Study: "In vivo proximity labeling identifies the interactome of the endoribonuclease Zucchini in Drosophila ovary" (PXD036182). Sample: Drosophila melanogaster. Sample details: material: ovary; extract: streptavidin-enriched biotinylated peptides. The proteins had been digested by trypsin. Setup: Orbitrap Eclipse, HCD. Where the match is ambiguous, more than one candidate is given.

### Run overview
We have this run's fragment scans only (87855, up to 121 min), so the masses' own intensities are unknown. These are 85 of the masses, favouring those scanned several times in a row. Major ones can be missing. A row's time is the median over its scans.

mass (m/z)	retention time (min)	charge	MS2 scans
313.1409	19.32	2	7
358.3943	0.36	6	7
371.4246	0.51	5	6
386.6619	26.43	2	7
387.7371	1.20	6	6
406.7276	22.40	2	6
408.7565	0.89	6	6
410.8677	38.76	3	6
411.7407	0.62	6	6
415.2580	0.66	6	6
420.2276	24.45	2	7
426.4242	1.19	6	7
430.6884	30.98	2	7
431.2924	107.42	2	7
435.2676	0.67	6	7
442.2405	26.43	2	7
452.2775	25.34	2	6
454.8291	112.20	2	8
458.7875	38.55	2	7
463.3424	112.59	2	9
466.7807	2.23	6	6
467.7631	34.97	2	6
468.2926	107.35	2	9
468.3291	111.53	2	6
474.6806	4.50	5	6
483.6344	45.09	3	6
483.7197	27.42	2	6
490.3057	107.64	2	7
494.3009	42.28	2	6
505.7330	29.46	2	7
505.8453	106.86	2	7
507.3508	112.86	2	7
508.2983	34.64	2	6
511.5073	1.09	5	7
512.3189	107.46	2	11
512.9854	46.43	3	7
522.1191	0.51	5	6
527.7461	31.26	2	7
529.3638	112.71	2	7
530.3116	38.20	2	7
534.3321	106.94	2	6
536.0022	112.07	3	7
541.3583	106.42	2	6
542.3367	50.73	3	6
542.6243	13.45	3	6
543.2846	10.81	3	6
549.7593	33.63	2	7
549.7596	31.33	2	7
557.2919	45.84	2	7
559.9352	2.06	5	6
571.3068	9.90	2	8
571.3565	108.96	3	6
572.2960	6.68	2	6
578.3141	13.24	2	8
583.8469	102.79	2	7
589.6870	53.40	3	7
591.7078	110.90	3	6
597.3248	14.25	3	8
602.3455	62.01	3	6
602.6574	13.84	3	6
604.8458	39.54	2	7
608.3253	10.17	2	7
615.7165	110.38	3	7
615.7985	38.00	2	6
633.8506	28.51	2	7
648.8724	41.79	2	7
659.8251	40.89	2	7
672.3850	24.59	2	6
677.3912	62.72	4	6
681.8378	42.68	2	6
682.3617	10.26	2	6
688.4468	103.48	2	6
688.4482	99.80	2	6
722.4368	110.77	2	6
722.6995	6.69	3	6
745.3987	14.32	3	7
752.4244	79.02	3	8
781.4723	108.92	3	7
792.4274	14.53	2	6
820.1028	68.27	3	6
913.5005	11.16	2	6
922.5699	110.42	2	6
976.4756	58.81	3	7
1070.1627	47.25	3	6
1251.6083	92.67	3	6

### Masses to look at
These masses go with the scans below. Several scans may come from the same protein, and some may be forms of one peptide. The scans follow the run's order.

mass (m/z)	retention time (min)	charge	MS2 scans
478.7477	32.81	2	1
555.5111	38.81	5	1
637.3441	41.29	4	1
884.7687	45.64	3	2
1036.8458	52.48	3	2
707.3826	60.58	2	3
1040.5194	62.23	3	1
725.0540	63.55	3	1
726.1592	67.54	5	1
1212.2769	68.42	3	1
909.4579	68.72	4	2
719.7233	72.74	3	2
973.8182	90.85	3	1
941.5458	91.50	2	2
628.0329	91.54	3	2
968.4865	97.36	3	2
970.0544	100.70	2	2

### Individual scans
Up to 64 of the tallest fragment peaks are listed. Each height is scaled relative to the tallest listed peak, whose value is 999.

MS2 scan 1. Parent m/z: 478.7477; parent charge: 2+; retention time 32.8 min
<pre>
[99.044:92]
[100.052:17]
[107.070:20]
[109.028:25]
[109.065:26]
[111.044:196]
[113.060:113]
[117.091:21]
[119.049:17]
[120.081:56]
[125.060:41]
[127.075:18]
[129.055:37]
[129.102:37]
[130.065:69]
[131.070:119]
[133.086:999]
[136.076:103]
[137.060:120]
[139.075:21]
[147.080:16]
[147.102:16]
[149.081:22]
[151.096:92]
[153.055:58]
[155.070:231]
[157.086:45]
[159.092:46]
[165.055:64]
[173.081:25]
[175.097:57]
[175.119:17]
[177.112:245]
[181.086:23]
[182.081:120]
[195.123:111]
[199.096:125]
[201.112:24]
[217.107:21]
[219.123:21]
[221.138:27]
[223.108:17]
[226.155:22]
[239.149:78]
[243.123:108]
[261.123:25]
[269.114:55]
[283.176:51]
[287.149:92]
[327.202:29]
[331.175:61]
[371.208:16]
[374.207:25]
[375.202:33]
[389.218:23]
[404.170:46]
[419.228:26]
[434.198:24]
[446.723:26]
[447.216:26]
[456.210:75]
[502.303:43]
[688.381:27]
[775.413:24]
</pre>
Rank 1: KPYIWSY, low, 60% / none of these, low, 40%
Fragment ions:
182.08 y1
269.11 y2
226.16 b2
389.22 b3
502.30 b4
688.38 b5
775.41 b6
371.21 b3-18
136.08 immonium Y
159.09 immonium W

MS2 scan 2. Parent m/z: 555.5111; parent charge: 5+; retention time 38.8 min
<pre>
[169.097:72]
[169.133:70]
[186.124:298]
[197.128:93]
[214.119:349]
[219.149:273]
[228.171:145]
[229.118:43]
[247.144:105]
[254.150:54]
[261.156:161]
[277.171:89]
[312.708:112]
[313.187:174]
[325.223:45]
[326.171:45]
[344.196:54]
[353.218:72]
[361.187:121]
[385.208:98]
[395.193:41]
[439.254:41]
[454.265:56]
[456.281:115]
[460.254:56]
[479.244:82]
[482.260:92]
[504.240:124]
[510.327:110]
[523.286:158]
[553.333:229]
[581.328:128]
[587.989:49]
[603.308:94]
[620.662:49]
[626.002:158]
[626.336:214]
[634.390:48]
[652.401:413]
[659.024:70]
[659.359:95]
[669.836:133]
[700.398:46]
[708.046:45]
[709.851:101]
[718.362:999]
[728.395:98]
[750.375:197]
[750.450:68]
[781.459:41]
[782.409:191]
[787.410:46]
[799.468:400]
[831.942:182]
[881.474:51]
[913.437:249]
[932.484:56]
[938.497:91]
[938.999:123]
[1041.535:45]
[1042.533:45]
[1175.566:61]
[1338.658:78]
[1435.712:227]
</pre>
Rank 1: VKVEPVFVNVVKPPAEKYFVNENK, high, 99%
Fragment ions:
261.16 y2
504.24 y4
603.31 y5
750.38 y6
913.44 y7
1041.54 y8
1338.66 y11
669.84 y11(2+)
1435.71 y12
718.36 y12(2+)
479.24 y12(3+)
782.41 y13(2+)
831.94 y14(2+)
881.47 y15(2+)
587.99 y15(3+)
938.50 y16(2+)
626.00 y16(3+)
659.02 y17(3+)
708.05 y18(3+)
228.17 b2
456.28 b4
553.33 b5
277.17 b5(2+)
652.40 b6
799.47 b7
709.85 y12-17(2+)
439.25 b4-17
634.39 b6-18
781.46 b7-18
169.10 internal PA
169.13 internal PV-28
186.12 internal VN-28
197.13 internal PV
214.12 internal VN
219.15 internal VF-28
229.12 internal VE
247.14 internal VF
313.19 internal VNV
325.22 internal VKP
326.17 internal VEP
344.20 internal PVF
361.19 internal FVN
395.19 internal PPAE
454.27 internal KVEP
460.25 internal VFVN
523.29 internal PPAEK
626.34 y16(3+) iso1
659.36 y17(3+) iso1
939.00 y16(2+) iso1
1042.53 y8 iso1

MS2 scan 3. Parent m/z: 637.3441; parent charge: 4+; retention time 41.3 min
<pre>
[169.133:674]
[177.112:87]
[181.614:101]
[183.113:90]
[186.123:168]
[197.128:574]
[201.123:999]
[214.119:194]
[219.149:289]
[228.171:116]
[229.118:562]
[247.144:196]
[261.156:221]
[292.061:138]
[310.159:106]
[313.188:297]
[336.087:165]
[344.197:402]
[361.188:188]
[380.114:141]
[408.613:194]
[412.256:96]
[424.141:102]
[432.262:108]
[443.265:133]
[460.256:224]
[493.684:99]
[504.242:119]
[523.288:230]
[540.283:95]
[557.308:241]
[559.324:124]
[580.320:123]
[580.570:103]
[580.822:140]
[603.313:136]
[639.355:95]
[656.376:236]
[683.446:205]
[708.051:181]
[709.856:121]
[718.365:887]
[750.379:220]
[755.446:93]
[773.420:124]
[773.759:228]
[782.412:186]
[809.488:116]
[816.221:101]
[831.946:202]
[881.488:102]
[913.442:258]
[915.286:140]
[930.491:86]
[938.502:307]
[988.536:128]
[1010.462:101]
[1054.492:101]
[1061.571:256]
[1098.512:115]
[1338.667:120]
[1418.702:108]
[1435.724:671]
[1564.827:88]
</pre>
Against scan 2, the neutral mass is about 227.17 Da lighter. Shared peaks include scan 2's y11, y12, y12(2+), y13(2+), y14(2+), y15(2+), y16(2+) and y18(3+).
Rank 1: VEPVFVNVVKPPAEKYFVNENK, high, 99%
Fragment ions:
261.16 y2
504.24 y4
603.31 y5
750.38 y6
913.44 y7
1338.67 y11
1435.72 y12
718.37 y12(2+)
782.41 y13(2+)
831.95 y14(2+)
881.49 y15(2+)
938.50 y16(2+)
1061.57 y18(2+)
708.05 y18(3+)
773.42 y20(3+)
580.32 y20(4+)
229.12 b2
1418.70 y12-17
709.86 y12-17(2+)
201.12 a2
169.13 internal PV-28
186.12 internal VN-28
197.13 internal PV
214.12 internal VN
219.15 internal VF-28
228.17 internal VK
247.14 internal VF
313.19 internal VNV
344.20 internal PVF
361.19 internal FVN
412.26 internal VNVV
443.27 internal PVFV
460.26 internal VFVN
523.29 internal PPAEK
557.31 internal PVFVN
656.38 internal PVFVNV
580.57 y20(4+) iso1
580.82 y20(4+) iso2
773.76 y20(3+) iso1

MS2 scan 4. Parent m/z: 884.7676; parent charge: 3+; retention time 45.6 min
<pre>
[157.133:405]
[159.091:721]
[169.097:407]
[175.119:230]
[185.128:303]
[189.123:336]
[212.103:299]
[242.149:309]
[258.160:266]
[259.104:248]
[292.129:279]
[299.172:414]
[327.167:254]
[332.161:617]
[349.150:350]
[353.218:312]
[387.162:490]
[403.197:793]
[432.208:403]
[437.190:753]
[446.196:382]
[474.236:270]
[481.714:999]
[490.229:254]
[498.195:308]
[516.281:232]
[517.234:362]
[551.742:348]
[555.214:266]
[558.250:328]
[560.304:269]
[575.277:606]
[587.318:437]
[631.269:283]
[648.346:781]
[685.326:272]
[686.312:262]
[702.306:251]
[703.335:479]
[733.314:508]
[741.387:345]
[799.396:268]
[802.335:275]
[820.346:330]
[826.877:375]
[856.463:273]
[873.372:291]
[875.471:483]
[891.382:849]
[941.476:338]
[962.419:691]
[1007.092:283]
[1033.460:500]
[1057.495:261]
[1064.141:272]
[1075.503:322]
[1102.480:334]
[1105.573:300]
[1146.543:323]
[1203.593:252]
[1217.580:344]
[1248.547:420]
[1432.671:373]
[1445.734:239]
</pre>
Rank 1: ALPAYASGADSAAASAGYQLLQSGNQGL, fairly high, 90%
Fragment ions:
189.12 y2
575.28 y6
703.34 y7
185.13 b2
353.22 b4
516.28 b5
587.32 b6
1075.50 b12
1146.54 b13
1217.58 b14
1432.67 b17
299.17 y3-18
558.25 y6-17
685.33 y7-18
686.31 y7-17
799.40 y8-17
1203.59 y11-17
1057.50 b12-18
157.13 a2
259.10 internal SGN
292.13 internal AGY
332.16 internal PAY
349.15 internal GYQ
387.16 internal QSGN
403.20 internal PAYA
490.23 internal PAYAS

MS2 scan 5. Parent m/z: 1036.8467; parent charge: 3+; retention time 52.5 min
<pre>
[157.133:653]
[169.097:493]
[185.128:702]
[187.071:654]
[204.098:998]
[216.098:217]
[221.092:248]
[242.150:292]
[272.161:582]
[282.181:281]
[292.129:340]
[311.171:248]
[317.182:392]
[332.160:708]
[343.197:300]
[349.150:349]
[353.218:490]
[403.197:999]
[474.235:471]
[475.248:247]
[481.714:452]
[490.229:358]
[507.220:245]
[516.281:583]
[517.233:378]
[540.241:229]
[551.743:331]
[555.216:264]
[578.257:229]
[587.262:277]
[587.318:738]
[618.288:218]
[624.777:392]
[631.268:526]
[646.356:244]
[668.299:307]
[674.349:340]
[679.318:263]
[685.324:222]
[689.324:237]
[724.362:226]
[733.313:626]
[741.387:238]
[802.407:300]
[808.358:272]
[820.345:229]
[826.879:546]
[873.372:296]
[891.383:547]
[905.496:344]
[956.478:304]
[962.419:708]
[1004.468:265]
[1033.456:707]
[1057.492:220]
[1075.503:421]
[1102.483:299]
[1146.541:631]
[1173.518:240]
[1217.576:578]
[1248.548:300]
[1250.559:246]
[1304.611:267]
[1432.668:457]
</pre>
Compared with scan 4, the neutral mass is about 456.24 Da heavier. Recurring here: that scan's b2, b4, b5, b6, b12, b13, b14 and b17.
Rank 1: ALPAYASGADSAAASAGYQLLQSGNQGLSALAN, high, 99%
Fragment ions:
204.10 y2
317.18 y3
475.25 y5
185.13 b2
282.18 b3
353.22 b4
516.28 b5
587.32 b6
674.35 b7
802.41 b9
1004.47 b11
1075.50 b12
1146.54 b13
1217.58 b14
1304.61 b15
1432.67 b17
187.07 y2-17
1057.49 b12-18
157.13 a2
646.36 a7
216.10 internal ASG
272.16 internal LSA
292.13 internal AGY
332.16 internal PAY
343.20 internal SALA
349.15 internal GYQ
403.20 internal PAYA
490.23 internal PAYAS

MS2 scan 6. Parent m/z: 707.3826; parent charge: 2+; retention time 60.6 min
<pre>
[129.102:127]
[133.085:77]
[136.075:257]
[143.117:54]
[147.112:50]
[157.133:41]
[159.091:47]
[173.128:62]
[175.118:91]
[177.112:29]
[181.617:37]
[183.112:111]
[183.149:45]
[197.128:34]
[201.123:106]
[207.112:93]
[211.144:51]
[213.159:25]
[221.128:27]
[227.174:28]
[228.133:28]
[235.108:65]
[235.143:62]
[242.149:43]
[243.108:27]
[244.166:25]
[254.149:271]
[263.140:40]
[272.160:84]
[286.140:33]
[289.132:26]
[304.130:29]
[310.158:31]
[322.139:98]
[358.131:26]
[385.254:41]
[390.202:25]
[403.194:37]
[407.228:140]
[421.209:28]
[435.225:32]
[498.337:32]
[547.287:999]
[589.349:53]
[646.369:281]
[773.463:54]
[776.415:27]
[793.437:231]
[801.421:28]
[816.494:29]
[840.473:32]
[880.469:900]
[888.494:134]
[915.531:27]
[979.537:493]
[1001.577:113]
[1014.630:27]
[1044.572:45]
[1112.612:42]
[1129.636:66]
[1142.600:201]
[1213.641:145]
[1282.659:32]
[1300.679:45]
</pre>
Rank 1: LSAYVSFGGLLMR, high, 99%
Fragment ions:
175.12 y1
589.35 y5
646.37 y6
793.44 y7
880.47 y8
979.54 y9
1142.60 y10
1213.64 y11
1300.68 y12
201.12 b2
272.16 b3
435.23 b4
289.13 y2-17
776.42 y7-17
1282.66 y12-18
183.11 b2-18
254.15 b3-18
173.13 a2
244.17 a3
407.23 a4
207.11 internal AY-28
227.17 internal LL
228.13 internal GGL
235.11 internal AY
235.14 internal YV-28
263.14 internal YV
304.13 internal SAY-18
322.14 internal SAY
421.21 internal SAYV
136.08 immonium Y

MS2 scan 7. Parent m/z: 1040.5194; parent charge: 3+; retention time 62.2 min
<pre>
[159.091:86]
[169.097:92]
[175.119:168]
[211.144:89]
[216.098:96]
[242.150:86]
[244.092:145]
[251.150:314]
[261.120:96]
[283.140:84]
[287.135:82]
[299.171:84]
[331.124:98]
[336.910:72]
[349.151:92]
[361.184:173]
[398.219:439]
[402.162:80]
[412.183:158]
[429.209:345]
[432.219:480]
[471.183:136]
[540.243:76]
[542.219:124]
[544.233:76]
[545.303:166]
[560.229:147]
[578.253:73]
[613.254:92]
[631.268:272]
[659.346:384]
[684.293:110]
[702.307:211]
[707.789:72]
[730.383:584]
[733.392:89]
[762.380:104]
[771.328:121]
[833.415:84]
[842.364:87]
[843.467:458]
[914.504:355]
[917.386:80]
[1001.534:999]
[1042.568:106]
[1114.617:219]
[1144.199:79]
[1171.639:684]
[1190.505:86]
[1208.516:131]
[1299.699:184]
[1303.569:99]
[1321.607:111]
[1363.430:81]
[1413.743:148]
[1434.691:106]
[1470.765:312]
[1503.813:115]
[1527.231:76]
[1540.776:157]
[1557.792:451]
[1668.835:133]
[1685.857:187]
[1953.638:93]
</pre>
Rank 1: ASGADSAAASAGYQLLQSGNQGLSALANIAGER, high, 99%
Fragment ions:
175.12 y1
361.18 y3
432.22 y4
545.30 y5
659.35 y6
730.38 y7
843.47 y8
914.50 y9
1001.53 y10
1114.62 y11
1171.64 y12
1299.70 y13
1413.74 y14
1470.77 y15
1557.79 y16
1685.86 y17
216.10 b3
287.14 b4
402.16 b5
560.23 b7
631.27 b8
702.31 b9
917.39 b12
1208.52 b14
1321.61 b15
1434.69 b16
1540.78 y16-17
1668.84 y17-17
471.18 b6-18
542.22 b7-18
613.25 b8-18
684.29 b9-18
771.33 b10-18
842.36 b11-18
1190.51 b14-18
242.15 internal QL
244.09 internal GAD
299.17 internal QGL
331.12 internal SGAD
349.15 internal GYQ

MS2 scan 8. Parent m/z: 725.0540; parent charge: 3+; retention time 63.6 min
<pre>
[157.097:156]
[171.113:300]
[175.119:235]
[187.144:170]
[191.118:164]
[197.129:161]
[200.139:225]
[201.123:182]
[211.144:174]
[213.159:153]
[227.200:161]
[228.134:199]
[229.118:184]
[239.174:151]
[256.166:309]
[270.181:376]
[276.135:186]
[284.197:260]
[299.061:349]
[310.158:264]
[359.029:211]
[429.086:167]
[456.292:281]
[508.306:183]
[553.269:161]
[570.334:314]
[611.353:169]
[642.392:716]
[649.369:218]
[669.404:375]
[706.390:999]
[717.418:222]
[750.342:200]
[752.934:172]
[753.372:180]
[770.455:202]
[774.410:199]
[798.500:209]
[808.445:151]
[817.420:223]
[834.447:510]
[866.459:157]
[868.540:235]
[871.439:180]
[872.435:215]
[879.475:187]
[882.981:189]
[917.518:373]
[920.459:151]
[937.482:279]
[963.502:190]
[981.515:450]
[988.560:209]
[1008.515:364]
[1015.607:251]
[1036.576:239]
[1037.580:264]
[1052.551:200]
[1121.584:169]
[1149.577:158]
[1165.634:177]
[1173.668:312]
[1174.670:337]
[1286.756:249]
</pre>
Rank 1: AALLNQYYALAFQGTLIM[+15.9949]R, high, 99%
Fragment ions:
175.12 y1
649.37 y5
706.39 y6
834.45 y7
981.52 y8
1052.55 y9
1165.63 y10
256.17 b3
611.35 b6
774.41 b7
937.48 b8
1008.52 b9
1121.58 b10
642.39 y6-64
770.46 y7-64
817.42 y7-17
917.52 y8-64
963.50 y8-18
988.56 y9-64
920.46 b8-17
Probable second peptide in the scan: VGLIDETANNKEEAIEKC[+57.0215]VAFIGTFAKVNPLAR, charge 5, m/z 724.39; its peaks: b2 157.10, b3 270.18, y4 456.29, y5 570.33, y6 669.40, y8 868.54, y9 1015.61, y11 1173.67, y12 1286.76

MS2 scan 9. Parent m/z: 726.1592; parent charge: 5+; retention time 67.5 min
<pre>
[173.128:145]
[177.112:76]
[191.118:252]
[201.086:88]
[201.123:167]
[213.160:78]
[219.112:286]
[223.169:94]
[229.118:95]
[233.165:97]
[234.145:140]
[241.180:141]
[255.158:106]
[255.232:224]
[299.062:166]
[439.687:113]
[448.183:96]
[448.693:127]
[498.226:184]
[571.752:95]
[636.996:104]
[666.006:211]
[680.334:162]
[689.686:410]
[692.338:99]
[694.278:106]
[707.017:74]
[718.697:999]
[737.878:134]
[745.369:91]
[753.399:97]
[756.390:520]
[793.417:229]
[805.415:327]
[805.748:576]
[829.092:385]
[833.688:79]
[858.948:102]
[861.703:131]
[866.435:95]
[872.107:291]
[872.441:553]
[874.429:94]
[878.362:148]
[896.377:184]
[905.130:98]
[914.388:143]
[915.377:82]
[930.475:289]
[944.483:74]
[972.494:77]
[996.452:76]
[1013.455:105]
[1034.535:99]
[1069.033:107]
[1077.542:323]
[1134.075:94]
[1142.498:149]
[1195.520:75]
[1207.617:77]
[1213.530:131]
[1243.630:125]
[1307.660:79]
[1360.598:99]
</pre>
Rank 1: FAGGDYTTTVEAFISASGRAIQGATSHHLGQNFSK, high, 99%
Fragment ions:
234.15 y2
680.33 y6
793.42 y7
930.48 y8
692.34 y13(2+)
637.00 y18(3+)
666.01 y19(3+)
689.69 y20(3+)
1077.54 y21(2+)
718.70 y21(3+)
1134.08 y22(2+)
756.39 y22(3+)
1207.62 y23(2+)
805.42 y23(3+)
829.09 y24(3+)
1307.66 y25(2+)
872.11 y25(3+)
905.13 y26(3+)
972.49 y28(3+)
219.11 b2
448.18 b5
914.39 b9
1013.46 b10
1142.50 b11
1213.53 b12
1360.60 b13
1069.03 y21-17(2+)
694.28 b7-18
896.38 b9-18
1195.52 b12-18
191.12 a2
173.13 internal TV-28
201.09 internal EA
201.12 internal TV
229.12 internal VE
805.75 y23(3+) iso1
872.44 y25(3+) iso1

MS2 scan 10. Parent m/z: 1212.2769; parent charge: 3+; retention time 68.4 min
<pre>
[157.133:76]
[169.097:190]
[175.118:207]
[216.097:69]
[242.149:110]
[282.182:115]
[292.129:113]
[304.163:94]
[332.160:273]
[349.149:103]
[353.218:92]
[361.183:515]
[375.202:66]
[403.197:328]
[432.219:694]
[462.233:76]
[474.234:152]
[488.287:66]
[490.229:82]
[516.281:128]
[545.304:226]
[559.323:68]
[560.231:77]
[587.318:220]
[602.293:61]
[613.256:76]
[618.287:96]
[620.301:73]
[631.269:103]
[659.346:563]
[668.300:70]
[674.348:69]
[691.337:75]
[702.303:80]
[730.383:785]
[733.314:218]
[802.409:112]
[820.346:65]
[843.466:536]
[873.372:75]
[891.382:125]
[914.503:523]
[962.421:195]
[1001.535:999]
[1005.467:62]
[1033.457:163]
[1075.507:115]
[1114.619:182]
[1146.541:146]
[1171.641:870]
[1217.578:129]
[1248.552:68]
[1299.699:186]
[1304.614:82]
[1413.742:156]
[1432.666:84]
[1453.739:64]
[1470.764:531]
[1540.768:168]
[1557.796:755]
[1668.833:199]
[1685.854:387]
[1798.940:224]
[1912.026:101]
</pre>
Compared with scan 7, the neutral mass is about 515.27 Da heavier. Shared peaks include scan 7's y10, y11, y12, y13, y14, y15, y16 and y17. Shifted by that mass: that scan's b4 to 802.41 (b9 here), b7 to 1075.51 (b12 here), b8 to 1146.54 (b13 here), b9 to 1217.58 (b14 here), b12 to 1432.67 (b17 here).
Rank 1: ALPAYASGADSAAASAGYQLLQSGNQGLSALANIAGER, high, 99%
Fragment ions:
175.12 y1
304.16 y2
361.18 y3
432.22 y4
545.30 y5
659.35 y6
730.38 y7
843.47 y8
914.50 y9
1001.54 y10
1114.62 y11
1171.64 y12
1299.70 y13
1413.74 y14
1470.76 y15
1557.80 y16
1685.85 y17
1798.94 y18
1912.03 y19
282.18 b3
353.22 b4
516.28 b5
587.32 b6
674.35 b7
802.41 b9
1075.51 b12
1146.54 b13
1217.58 b14
1304.61 b15
1432.67 b17
1453.74 y15-17
1540.77 y16-17
1668.83 y17-17
157.13 a2
488.29 a5
559.32 a6
169.10 internal PA
216.10 internal QS
242.15 internal QL
292.13 internal YQ
332.16 internal PAY
349.15 internal GYQ
403.20 internal PAYA
462.23 internal GYQL
490.23 internal PAYAS

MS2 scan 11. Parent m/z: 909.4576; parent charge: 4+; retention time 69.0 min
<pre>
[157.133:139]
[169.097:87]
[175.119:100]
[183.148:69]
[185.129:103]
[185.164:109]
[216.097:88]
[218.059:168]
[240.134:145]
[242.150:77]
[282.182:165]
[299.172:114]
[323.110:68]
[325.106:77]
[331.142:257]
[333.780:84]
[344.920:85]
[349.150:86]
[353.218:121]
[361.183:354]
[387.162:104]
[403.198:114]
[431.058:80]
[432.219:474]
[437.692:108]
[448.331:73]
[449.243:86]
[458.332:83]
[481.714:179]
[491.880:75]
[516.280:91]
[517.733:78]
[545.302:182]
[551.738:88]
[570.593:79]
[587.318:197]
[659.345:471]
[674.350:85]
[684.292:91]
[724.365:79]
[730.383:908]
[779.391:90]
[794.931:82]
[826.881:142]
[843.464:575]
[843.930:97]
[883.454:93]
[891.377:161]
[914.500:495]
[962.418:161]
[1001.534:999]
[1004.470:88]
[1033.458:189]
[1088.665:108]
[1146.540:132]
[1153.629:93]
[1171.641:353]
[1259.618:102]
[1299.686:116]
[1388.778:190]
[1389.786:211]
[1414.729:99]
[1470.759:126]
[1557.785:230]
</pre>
The same neutral mass as scan 10, at another charge. The peaks in common include that scan's y7, y8, y9, y10, y12, y13, y15 and y16.
Rank 1: ALPAYASGADSAAASAGYQLLQSGNQGLSALANIAGER, high, 99%
Fragment ions:
175.12 y1
361.18 y3
432.22 y4
545.30 y5
659.35 y6
730.38 y7
843.46 y8
914.50 y9
1001.53 y10
1171.64 y12
1299.69 y13
1470.76 y15
1557.79 y16
185.13 b2
282.18 b3
353.22 b4
516.28 b5
587.32 b6
674.35 b7
1004.47 b11
1146.54 b13
449.24 y9-17(2+)
1153.63 y12-18
157.13 a2
169.10 internal PA
216.10 internal QS
242.15 internal QL
299.17 internal QGL
349.15 internal GYQ
387.16 internal QSGN
403.20 internal PAYA

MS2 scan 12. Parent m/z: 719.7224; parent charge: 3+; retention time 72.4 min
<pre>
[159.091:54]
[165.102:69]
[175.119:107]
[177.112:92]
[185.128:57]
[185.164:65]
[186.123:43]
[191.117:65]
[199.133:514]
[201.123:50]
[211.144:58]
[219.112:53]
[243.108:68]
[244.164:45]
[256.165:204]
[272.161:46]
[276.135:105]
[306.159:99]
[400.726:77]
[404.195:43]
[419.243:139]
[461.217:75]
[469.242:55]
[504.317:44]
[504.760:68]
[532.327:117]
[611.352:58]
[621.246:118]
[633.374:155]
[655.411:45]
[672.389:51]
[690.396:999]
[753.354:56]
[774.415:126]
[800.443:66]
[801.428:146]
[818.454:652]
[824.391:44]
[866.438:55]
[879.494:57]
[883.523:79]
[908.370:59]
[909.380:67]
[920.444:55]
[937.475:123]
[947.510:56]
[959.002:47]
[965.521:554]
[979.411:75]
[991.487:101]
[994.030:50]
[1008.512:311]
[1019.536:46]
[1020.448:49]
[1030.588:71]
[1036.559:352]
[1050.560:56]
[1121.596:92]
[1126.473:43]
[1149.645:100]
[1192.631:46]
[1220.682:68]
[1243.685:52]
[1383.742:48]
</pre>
Compared with scan 8, the neutral mass is about 15.99 Da lighter. The peaks in common include scan 8's b3, b6, b7, b8, b9, b10 and y1. Shifted by that mass: that scan's y5 to 633.37, y6 to 690.40, y7 to 818.45, y8 to 965.52, y9 to 1036.56.
Rank 1: AALLNQYYALAFQGTLIMR, high, 99%
Fragment ions:
175.12 y1
306.16 y2
419.24 y3
532.33 y4
633.37 y5
690.40 y6
818.45 y7
965.52 y8
1036.56 y9
1149.65 y10
1220.68 y11
1383.74 y12
256.17 b3
611.35 b6
774.42 b7
937.48 b8
1008.51 b9
1121.60 b10
1192.63 b11
672.39 y6-18
800.44 y7-18
801.43 y7-17
400.73 y7-18(2+)
947.51 y8-18
1019.54 y9-17
920.44 b8-17
991.49 b9-17
185.13 internal AL
191.12 internal AF-28
219.11 internal AF
243.11 internal NQ
272.16 internal GTL
276.14 internal FQ
Probable second peptide in the scan: ASGKLVVLDFFATWC[+57.0215]GPC[+57.0215]K, charge 3, m/z 719.36; its peaks: y3 404.20, y4 461.22, y5 621.25, b7 655.41, b9 883.52, y7 908.37, y8 979.41, b10 1030.59, y9 1126.47

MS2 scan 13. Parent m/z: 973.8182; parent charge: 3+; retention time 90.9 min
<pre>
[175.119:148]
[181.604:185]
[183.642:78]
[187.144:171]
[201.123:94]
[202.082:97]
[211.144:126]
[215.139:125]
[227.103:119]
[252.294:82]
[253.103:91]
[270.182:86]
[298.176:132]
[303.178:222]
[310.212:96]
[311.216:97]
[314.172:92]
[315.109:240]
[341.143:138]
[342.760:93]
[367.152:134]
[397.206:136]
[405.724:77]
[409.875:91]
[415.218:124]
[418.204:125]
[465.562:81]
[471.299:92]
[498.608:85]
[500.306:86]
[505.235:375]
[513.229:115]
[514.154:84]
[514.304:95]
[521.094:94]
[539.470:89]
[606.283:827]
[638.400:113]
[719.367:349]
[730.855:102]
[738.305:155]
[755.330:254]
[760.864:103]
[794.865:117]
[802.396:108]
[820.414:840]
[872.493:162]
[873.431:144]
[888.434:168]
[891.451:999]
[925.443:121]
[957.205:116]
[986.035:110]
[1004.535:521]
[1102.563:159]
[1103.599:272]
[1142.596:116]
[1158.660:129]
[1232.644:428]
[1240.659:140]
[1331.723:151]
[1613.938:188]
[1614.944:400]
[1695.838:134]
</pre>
Rank 1: SNPENNVGLM[+15.9949]TLSNTVEVLATLTSDAGR, high, 99%
Fragment ions:
175.12 y1
303.18 y3
418.20 y4
505.24 y5
606.28 y6
719.37 y7
820.41 y8
891.45 y9
1004.54 y10
1103.60 y11
1232.64 y12
1331.72 y13
202.08 b2
755.33 b7
925.44 b9
738.31 b7-17
187.14 internal TL-28
201.12 internal LS
215.14 internal TL
227.10 internal PE
270.18 internal VGL
341.14 internal NPE

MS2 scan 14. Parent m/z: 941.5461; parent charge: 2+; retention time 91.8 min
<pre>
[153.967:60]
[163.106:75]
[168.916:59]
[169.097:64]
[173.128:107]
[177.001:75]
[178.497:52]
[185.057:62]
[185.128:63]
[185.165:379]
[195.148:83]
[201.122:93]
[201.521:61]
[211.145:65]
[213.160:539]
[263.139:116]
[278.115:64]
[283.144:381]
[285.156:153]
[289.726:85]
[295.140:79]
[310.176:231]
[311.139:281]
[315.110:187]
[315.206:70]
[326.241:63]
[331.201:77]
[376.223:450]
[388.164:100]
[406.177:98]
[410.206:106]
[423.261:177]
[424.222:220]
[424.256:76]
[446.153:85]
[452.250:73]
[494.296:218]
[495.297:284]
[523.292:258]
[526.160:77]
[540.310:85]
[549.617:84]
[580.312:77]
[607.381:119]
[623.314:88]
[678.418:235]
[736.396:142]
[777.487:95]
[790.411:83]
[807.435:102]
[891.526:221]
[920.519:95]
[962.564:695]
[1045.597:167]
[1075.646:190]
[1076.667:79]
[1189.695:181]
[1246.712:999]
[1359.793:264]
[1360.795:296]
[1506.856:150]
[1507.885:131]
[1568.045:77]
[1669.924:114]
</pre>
Rank 1: IVYFLGNLANVALALYK, high, 99%
Fragment ions:
310.18 y2
423.26 y3
494.30 y4
607.38 y5
678.42 y6
777.49 y7
891.53 y8
962.56 y9
1075.65 y10
1189.70 y11
1246.71 y12
1359.79 y13
1506.86 y14
1669.92 y15
213.16 b2
376.22 b3
523.29 b4
807.44 b7
920.52 b8
195.15 b2-18
790.41 b7-17
185.17 a2
495.30 a4
185.13 internal LA
263.14 internal VY
283.14 internal YF-28
285.16 internal LGN
311.14 internal YF
410.21 internal VYF
424.22 internal YFL
1360.80 y13 iso1

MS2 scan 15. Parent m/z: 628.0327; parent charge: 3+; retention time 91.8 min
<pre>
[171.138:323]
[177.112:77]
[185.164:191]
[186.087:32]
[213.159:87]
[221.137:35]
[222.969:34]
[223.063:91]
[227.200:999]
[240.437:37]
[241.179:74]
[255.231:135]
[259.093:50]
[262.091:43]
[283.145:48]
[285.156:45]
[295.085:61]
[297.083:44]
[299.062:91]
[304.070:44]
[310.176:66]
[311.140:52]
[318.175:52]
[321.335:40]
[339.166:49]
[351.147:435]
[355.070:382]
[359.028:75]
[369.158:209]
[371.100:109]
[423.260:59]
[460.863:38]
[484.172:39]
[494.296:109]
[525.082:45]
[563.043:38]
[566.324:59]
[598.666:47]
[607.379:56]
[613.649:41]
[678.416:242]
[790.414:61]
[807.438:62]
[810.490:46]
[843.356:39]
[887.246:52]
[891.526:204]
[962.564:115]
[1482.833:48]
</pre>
Same neutral mass as scan 14, at another charge and at about the same time. Shared peaks include that scan's b7, y2, y3, y4, y5, y6, y8 and y9.
Rank 1: IVYFLGNLANVALALYK, high, 99%
Fragment ions:
310.18 y2
423.26 y3
494.30 y4
607.38 y5
678.42 y6
891.53 y8
962.56 y9
213.16 b2
807.44 b7
790.41 b7-17
185.16 a2
285.16 internal LGN

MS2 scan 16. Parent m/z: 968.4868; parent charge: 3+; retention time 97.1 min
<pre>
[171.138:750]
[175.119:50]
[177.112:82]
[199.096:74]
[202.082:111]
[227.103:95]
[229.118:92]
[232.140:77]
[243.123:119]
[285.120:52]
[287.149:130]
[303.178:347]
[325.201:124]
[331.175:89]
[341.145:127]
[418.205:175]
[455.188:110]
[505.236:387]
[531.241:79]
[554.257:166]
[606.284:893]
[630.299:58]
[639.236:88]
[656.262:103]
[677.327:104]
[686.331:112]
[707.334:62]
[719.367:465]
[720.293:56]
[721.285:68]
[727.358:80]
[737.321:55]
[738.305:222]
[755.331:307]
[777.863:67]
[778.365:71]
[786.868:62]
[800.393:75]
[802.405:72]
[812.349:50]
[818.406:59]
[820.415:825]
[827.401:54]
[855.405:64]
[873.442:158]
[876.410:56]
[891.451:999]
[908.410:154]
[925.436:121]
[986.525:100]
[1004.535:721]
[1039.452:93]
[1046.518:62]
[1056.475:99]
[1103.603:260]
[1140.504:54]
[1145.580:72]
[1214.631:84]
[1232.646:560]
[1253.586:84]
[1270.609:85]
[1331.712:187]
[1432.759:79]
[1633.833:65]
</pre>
Against scan 13, the neutral mass is about 15.99 Da lighter. Shared peaks include that scan's y6, y7, y8, y9, y10, y11, y12 and y13.
Rank 1: SNPENNVGLMTLSNTVEVLATLTSDAGR, high, 99%
Fragment ions:
175.12 y1
232.14 y2
303.18 y3
418.21 y4
505.24 y5
606.28 y6
719.37 y7
820.42 y8
891.45 y9
1004.54 y10
1103.60 y11
1232.65 y12
1331.71 y13
1432.76 y14
1633.83 y16
202.08 b2
656.26 b6
755.33 b7
812.35 b8
925.44 b9
1056.48 b10
1270.61 b12
802.41 y8-18
873.44 y9-18
986.53 y10-18
1214.63 y12-18
639.24 b6-17
737.32 b7-18
738.31 b7-17
908.41 b9-17
1039.45 b10-17
1140.50 b11-17
1253.59 b12-17
227.10 internal PE
229.12 internal VE
341.15 internal NPE
455.19 internal NPEN
554.26 internal PENNV

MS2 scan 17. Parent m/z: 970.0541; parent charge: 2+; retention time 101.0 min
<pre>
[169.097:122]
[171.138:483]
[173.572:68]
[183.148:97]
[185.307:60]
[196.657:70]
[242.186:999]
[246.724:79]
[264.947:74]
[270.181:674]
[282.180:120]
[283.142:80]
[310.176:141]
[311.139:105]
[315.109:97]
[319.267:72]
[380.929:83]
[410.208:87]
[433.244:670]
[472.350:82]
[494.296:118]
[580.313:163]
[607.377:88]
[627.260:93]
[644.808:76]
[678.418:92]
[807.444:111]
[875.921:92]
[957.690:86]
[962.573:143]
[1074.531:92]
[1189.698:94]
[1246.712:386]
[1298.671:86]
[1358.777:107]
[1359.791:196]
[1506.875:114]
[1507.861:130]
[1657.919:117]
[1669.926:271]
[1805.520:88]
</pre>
Against scan 14, this peptide measures about 57.02 Da heavier. Shared peaks include scan 14's y5, y6, y9, y11, y12, y13, y14 and y15. Shifted by that mass: scan 14's b2 to 270.18, b3 to 433.24, b4 to 580.31.
Rank 1: [+57.0215]-IVYFLGNLANVALALYK, medium, 70% / none of these, very low, 30%
Fragment ions:
310.18 y2
494.30 y4
607.38 y5
678.42 y6
962.57 y9
1189.70 y11
1246.71 y12
1359.79 y13
1506.88 y14
1669.93 y15
270.18 b2
433.24 b3
580.31 b4
242.19 a2
283.14 internal YF-28
311.14 internal YF
410.21 internal VYF

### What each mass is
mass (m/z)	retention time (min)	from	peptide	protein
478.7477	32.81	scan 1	KPYIWSY (uncertain)	GluProRS, if the peptide is right
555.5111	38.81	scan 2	VKVEPVFVNVVKPPAEKYFVNENK	Cp38
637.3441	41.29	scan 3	VEPVFVNVVKPPAEKYFVNENK	Cp38
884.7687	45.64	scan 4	ALPAYASGADSAAASAGYQLLQSGNQGL	Cp38
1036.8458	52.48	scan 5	ALPAYASGADSAAASAGYQLLQSGNQGLSALAN	Cp38
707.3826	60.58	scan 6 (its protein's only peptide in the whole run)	LSAYVSFGGLLMR	Polr2H (rests on one peptide)
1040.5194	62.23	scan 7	ASGADSAAASAGYQLLQSGNQGLSALANIAGER	Cp38
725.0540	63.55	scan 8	AALLNQYYALAFQGTLIM[+15.9949]R	GluProRS
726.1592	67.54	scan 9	FAGGDYTTTVEAFISASGRAIQGATSHHLGQNFSK	GluProRS
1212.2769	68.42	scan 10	ALPAYASGADSAAASAGYQLLQSGNQGLSALANIAGER	Cp38
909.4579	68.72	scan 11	ALPAYASGADSAAASAGYQLLQSGNQGLSALANIAGER	Cp38
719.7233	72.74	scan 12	AALLNQYYALAFQGTLIMR	GluProRS
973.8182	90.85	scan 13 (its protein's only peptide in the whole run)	SNPENNVGLM[+15.9949]TLSNTVEVLATLTSDAGR	Rpn10 (rests on one peptide)
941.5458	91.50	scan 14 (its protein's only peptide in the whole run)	IVYFLGNLANVALALYK	EMC4 (rests on one peptide)
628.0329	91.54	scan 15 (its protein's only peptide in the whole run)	IVYFLGNLANVALALYK	EMC4 (rests on one peptide)
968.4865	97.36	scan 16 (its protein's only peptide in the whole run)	SNPENNVGLMTLSNTVEVLATLTSDAGR	Rpn10 (rests on one peptide)
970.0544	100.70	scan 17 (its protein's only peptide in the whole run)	[+57.0215]-IVYFLGNLANVALALYK (uncertain)	EMC4, if the peptide is right (rests on one peptide)

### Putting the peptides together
- Scans 2, 3, 4, 5, 7, 10 and 11: 6 peptides of Chorion protein S38 (Cp38, P07183). These scans cover residues 172-195 and 241-278 of its 306 residues.
- Scans 8, 9 and 12: 2 peptides of Bifunctional glutamate/proline--tRNA ligase (GluProRS, P28668). These scans cover residues 223-241 and 1417-1451 of its 1714 residues. Scan 1 may belong here too.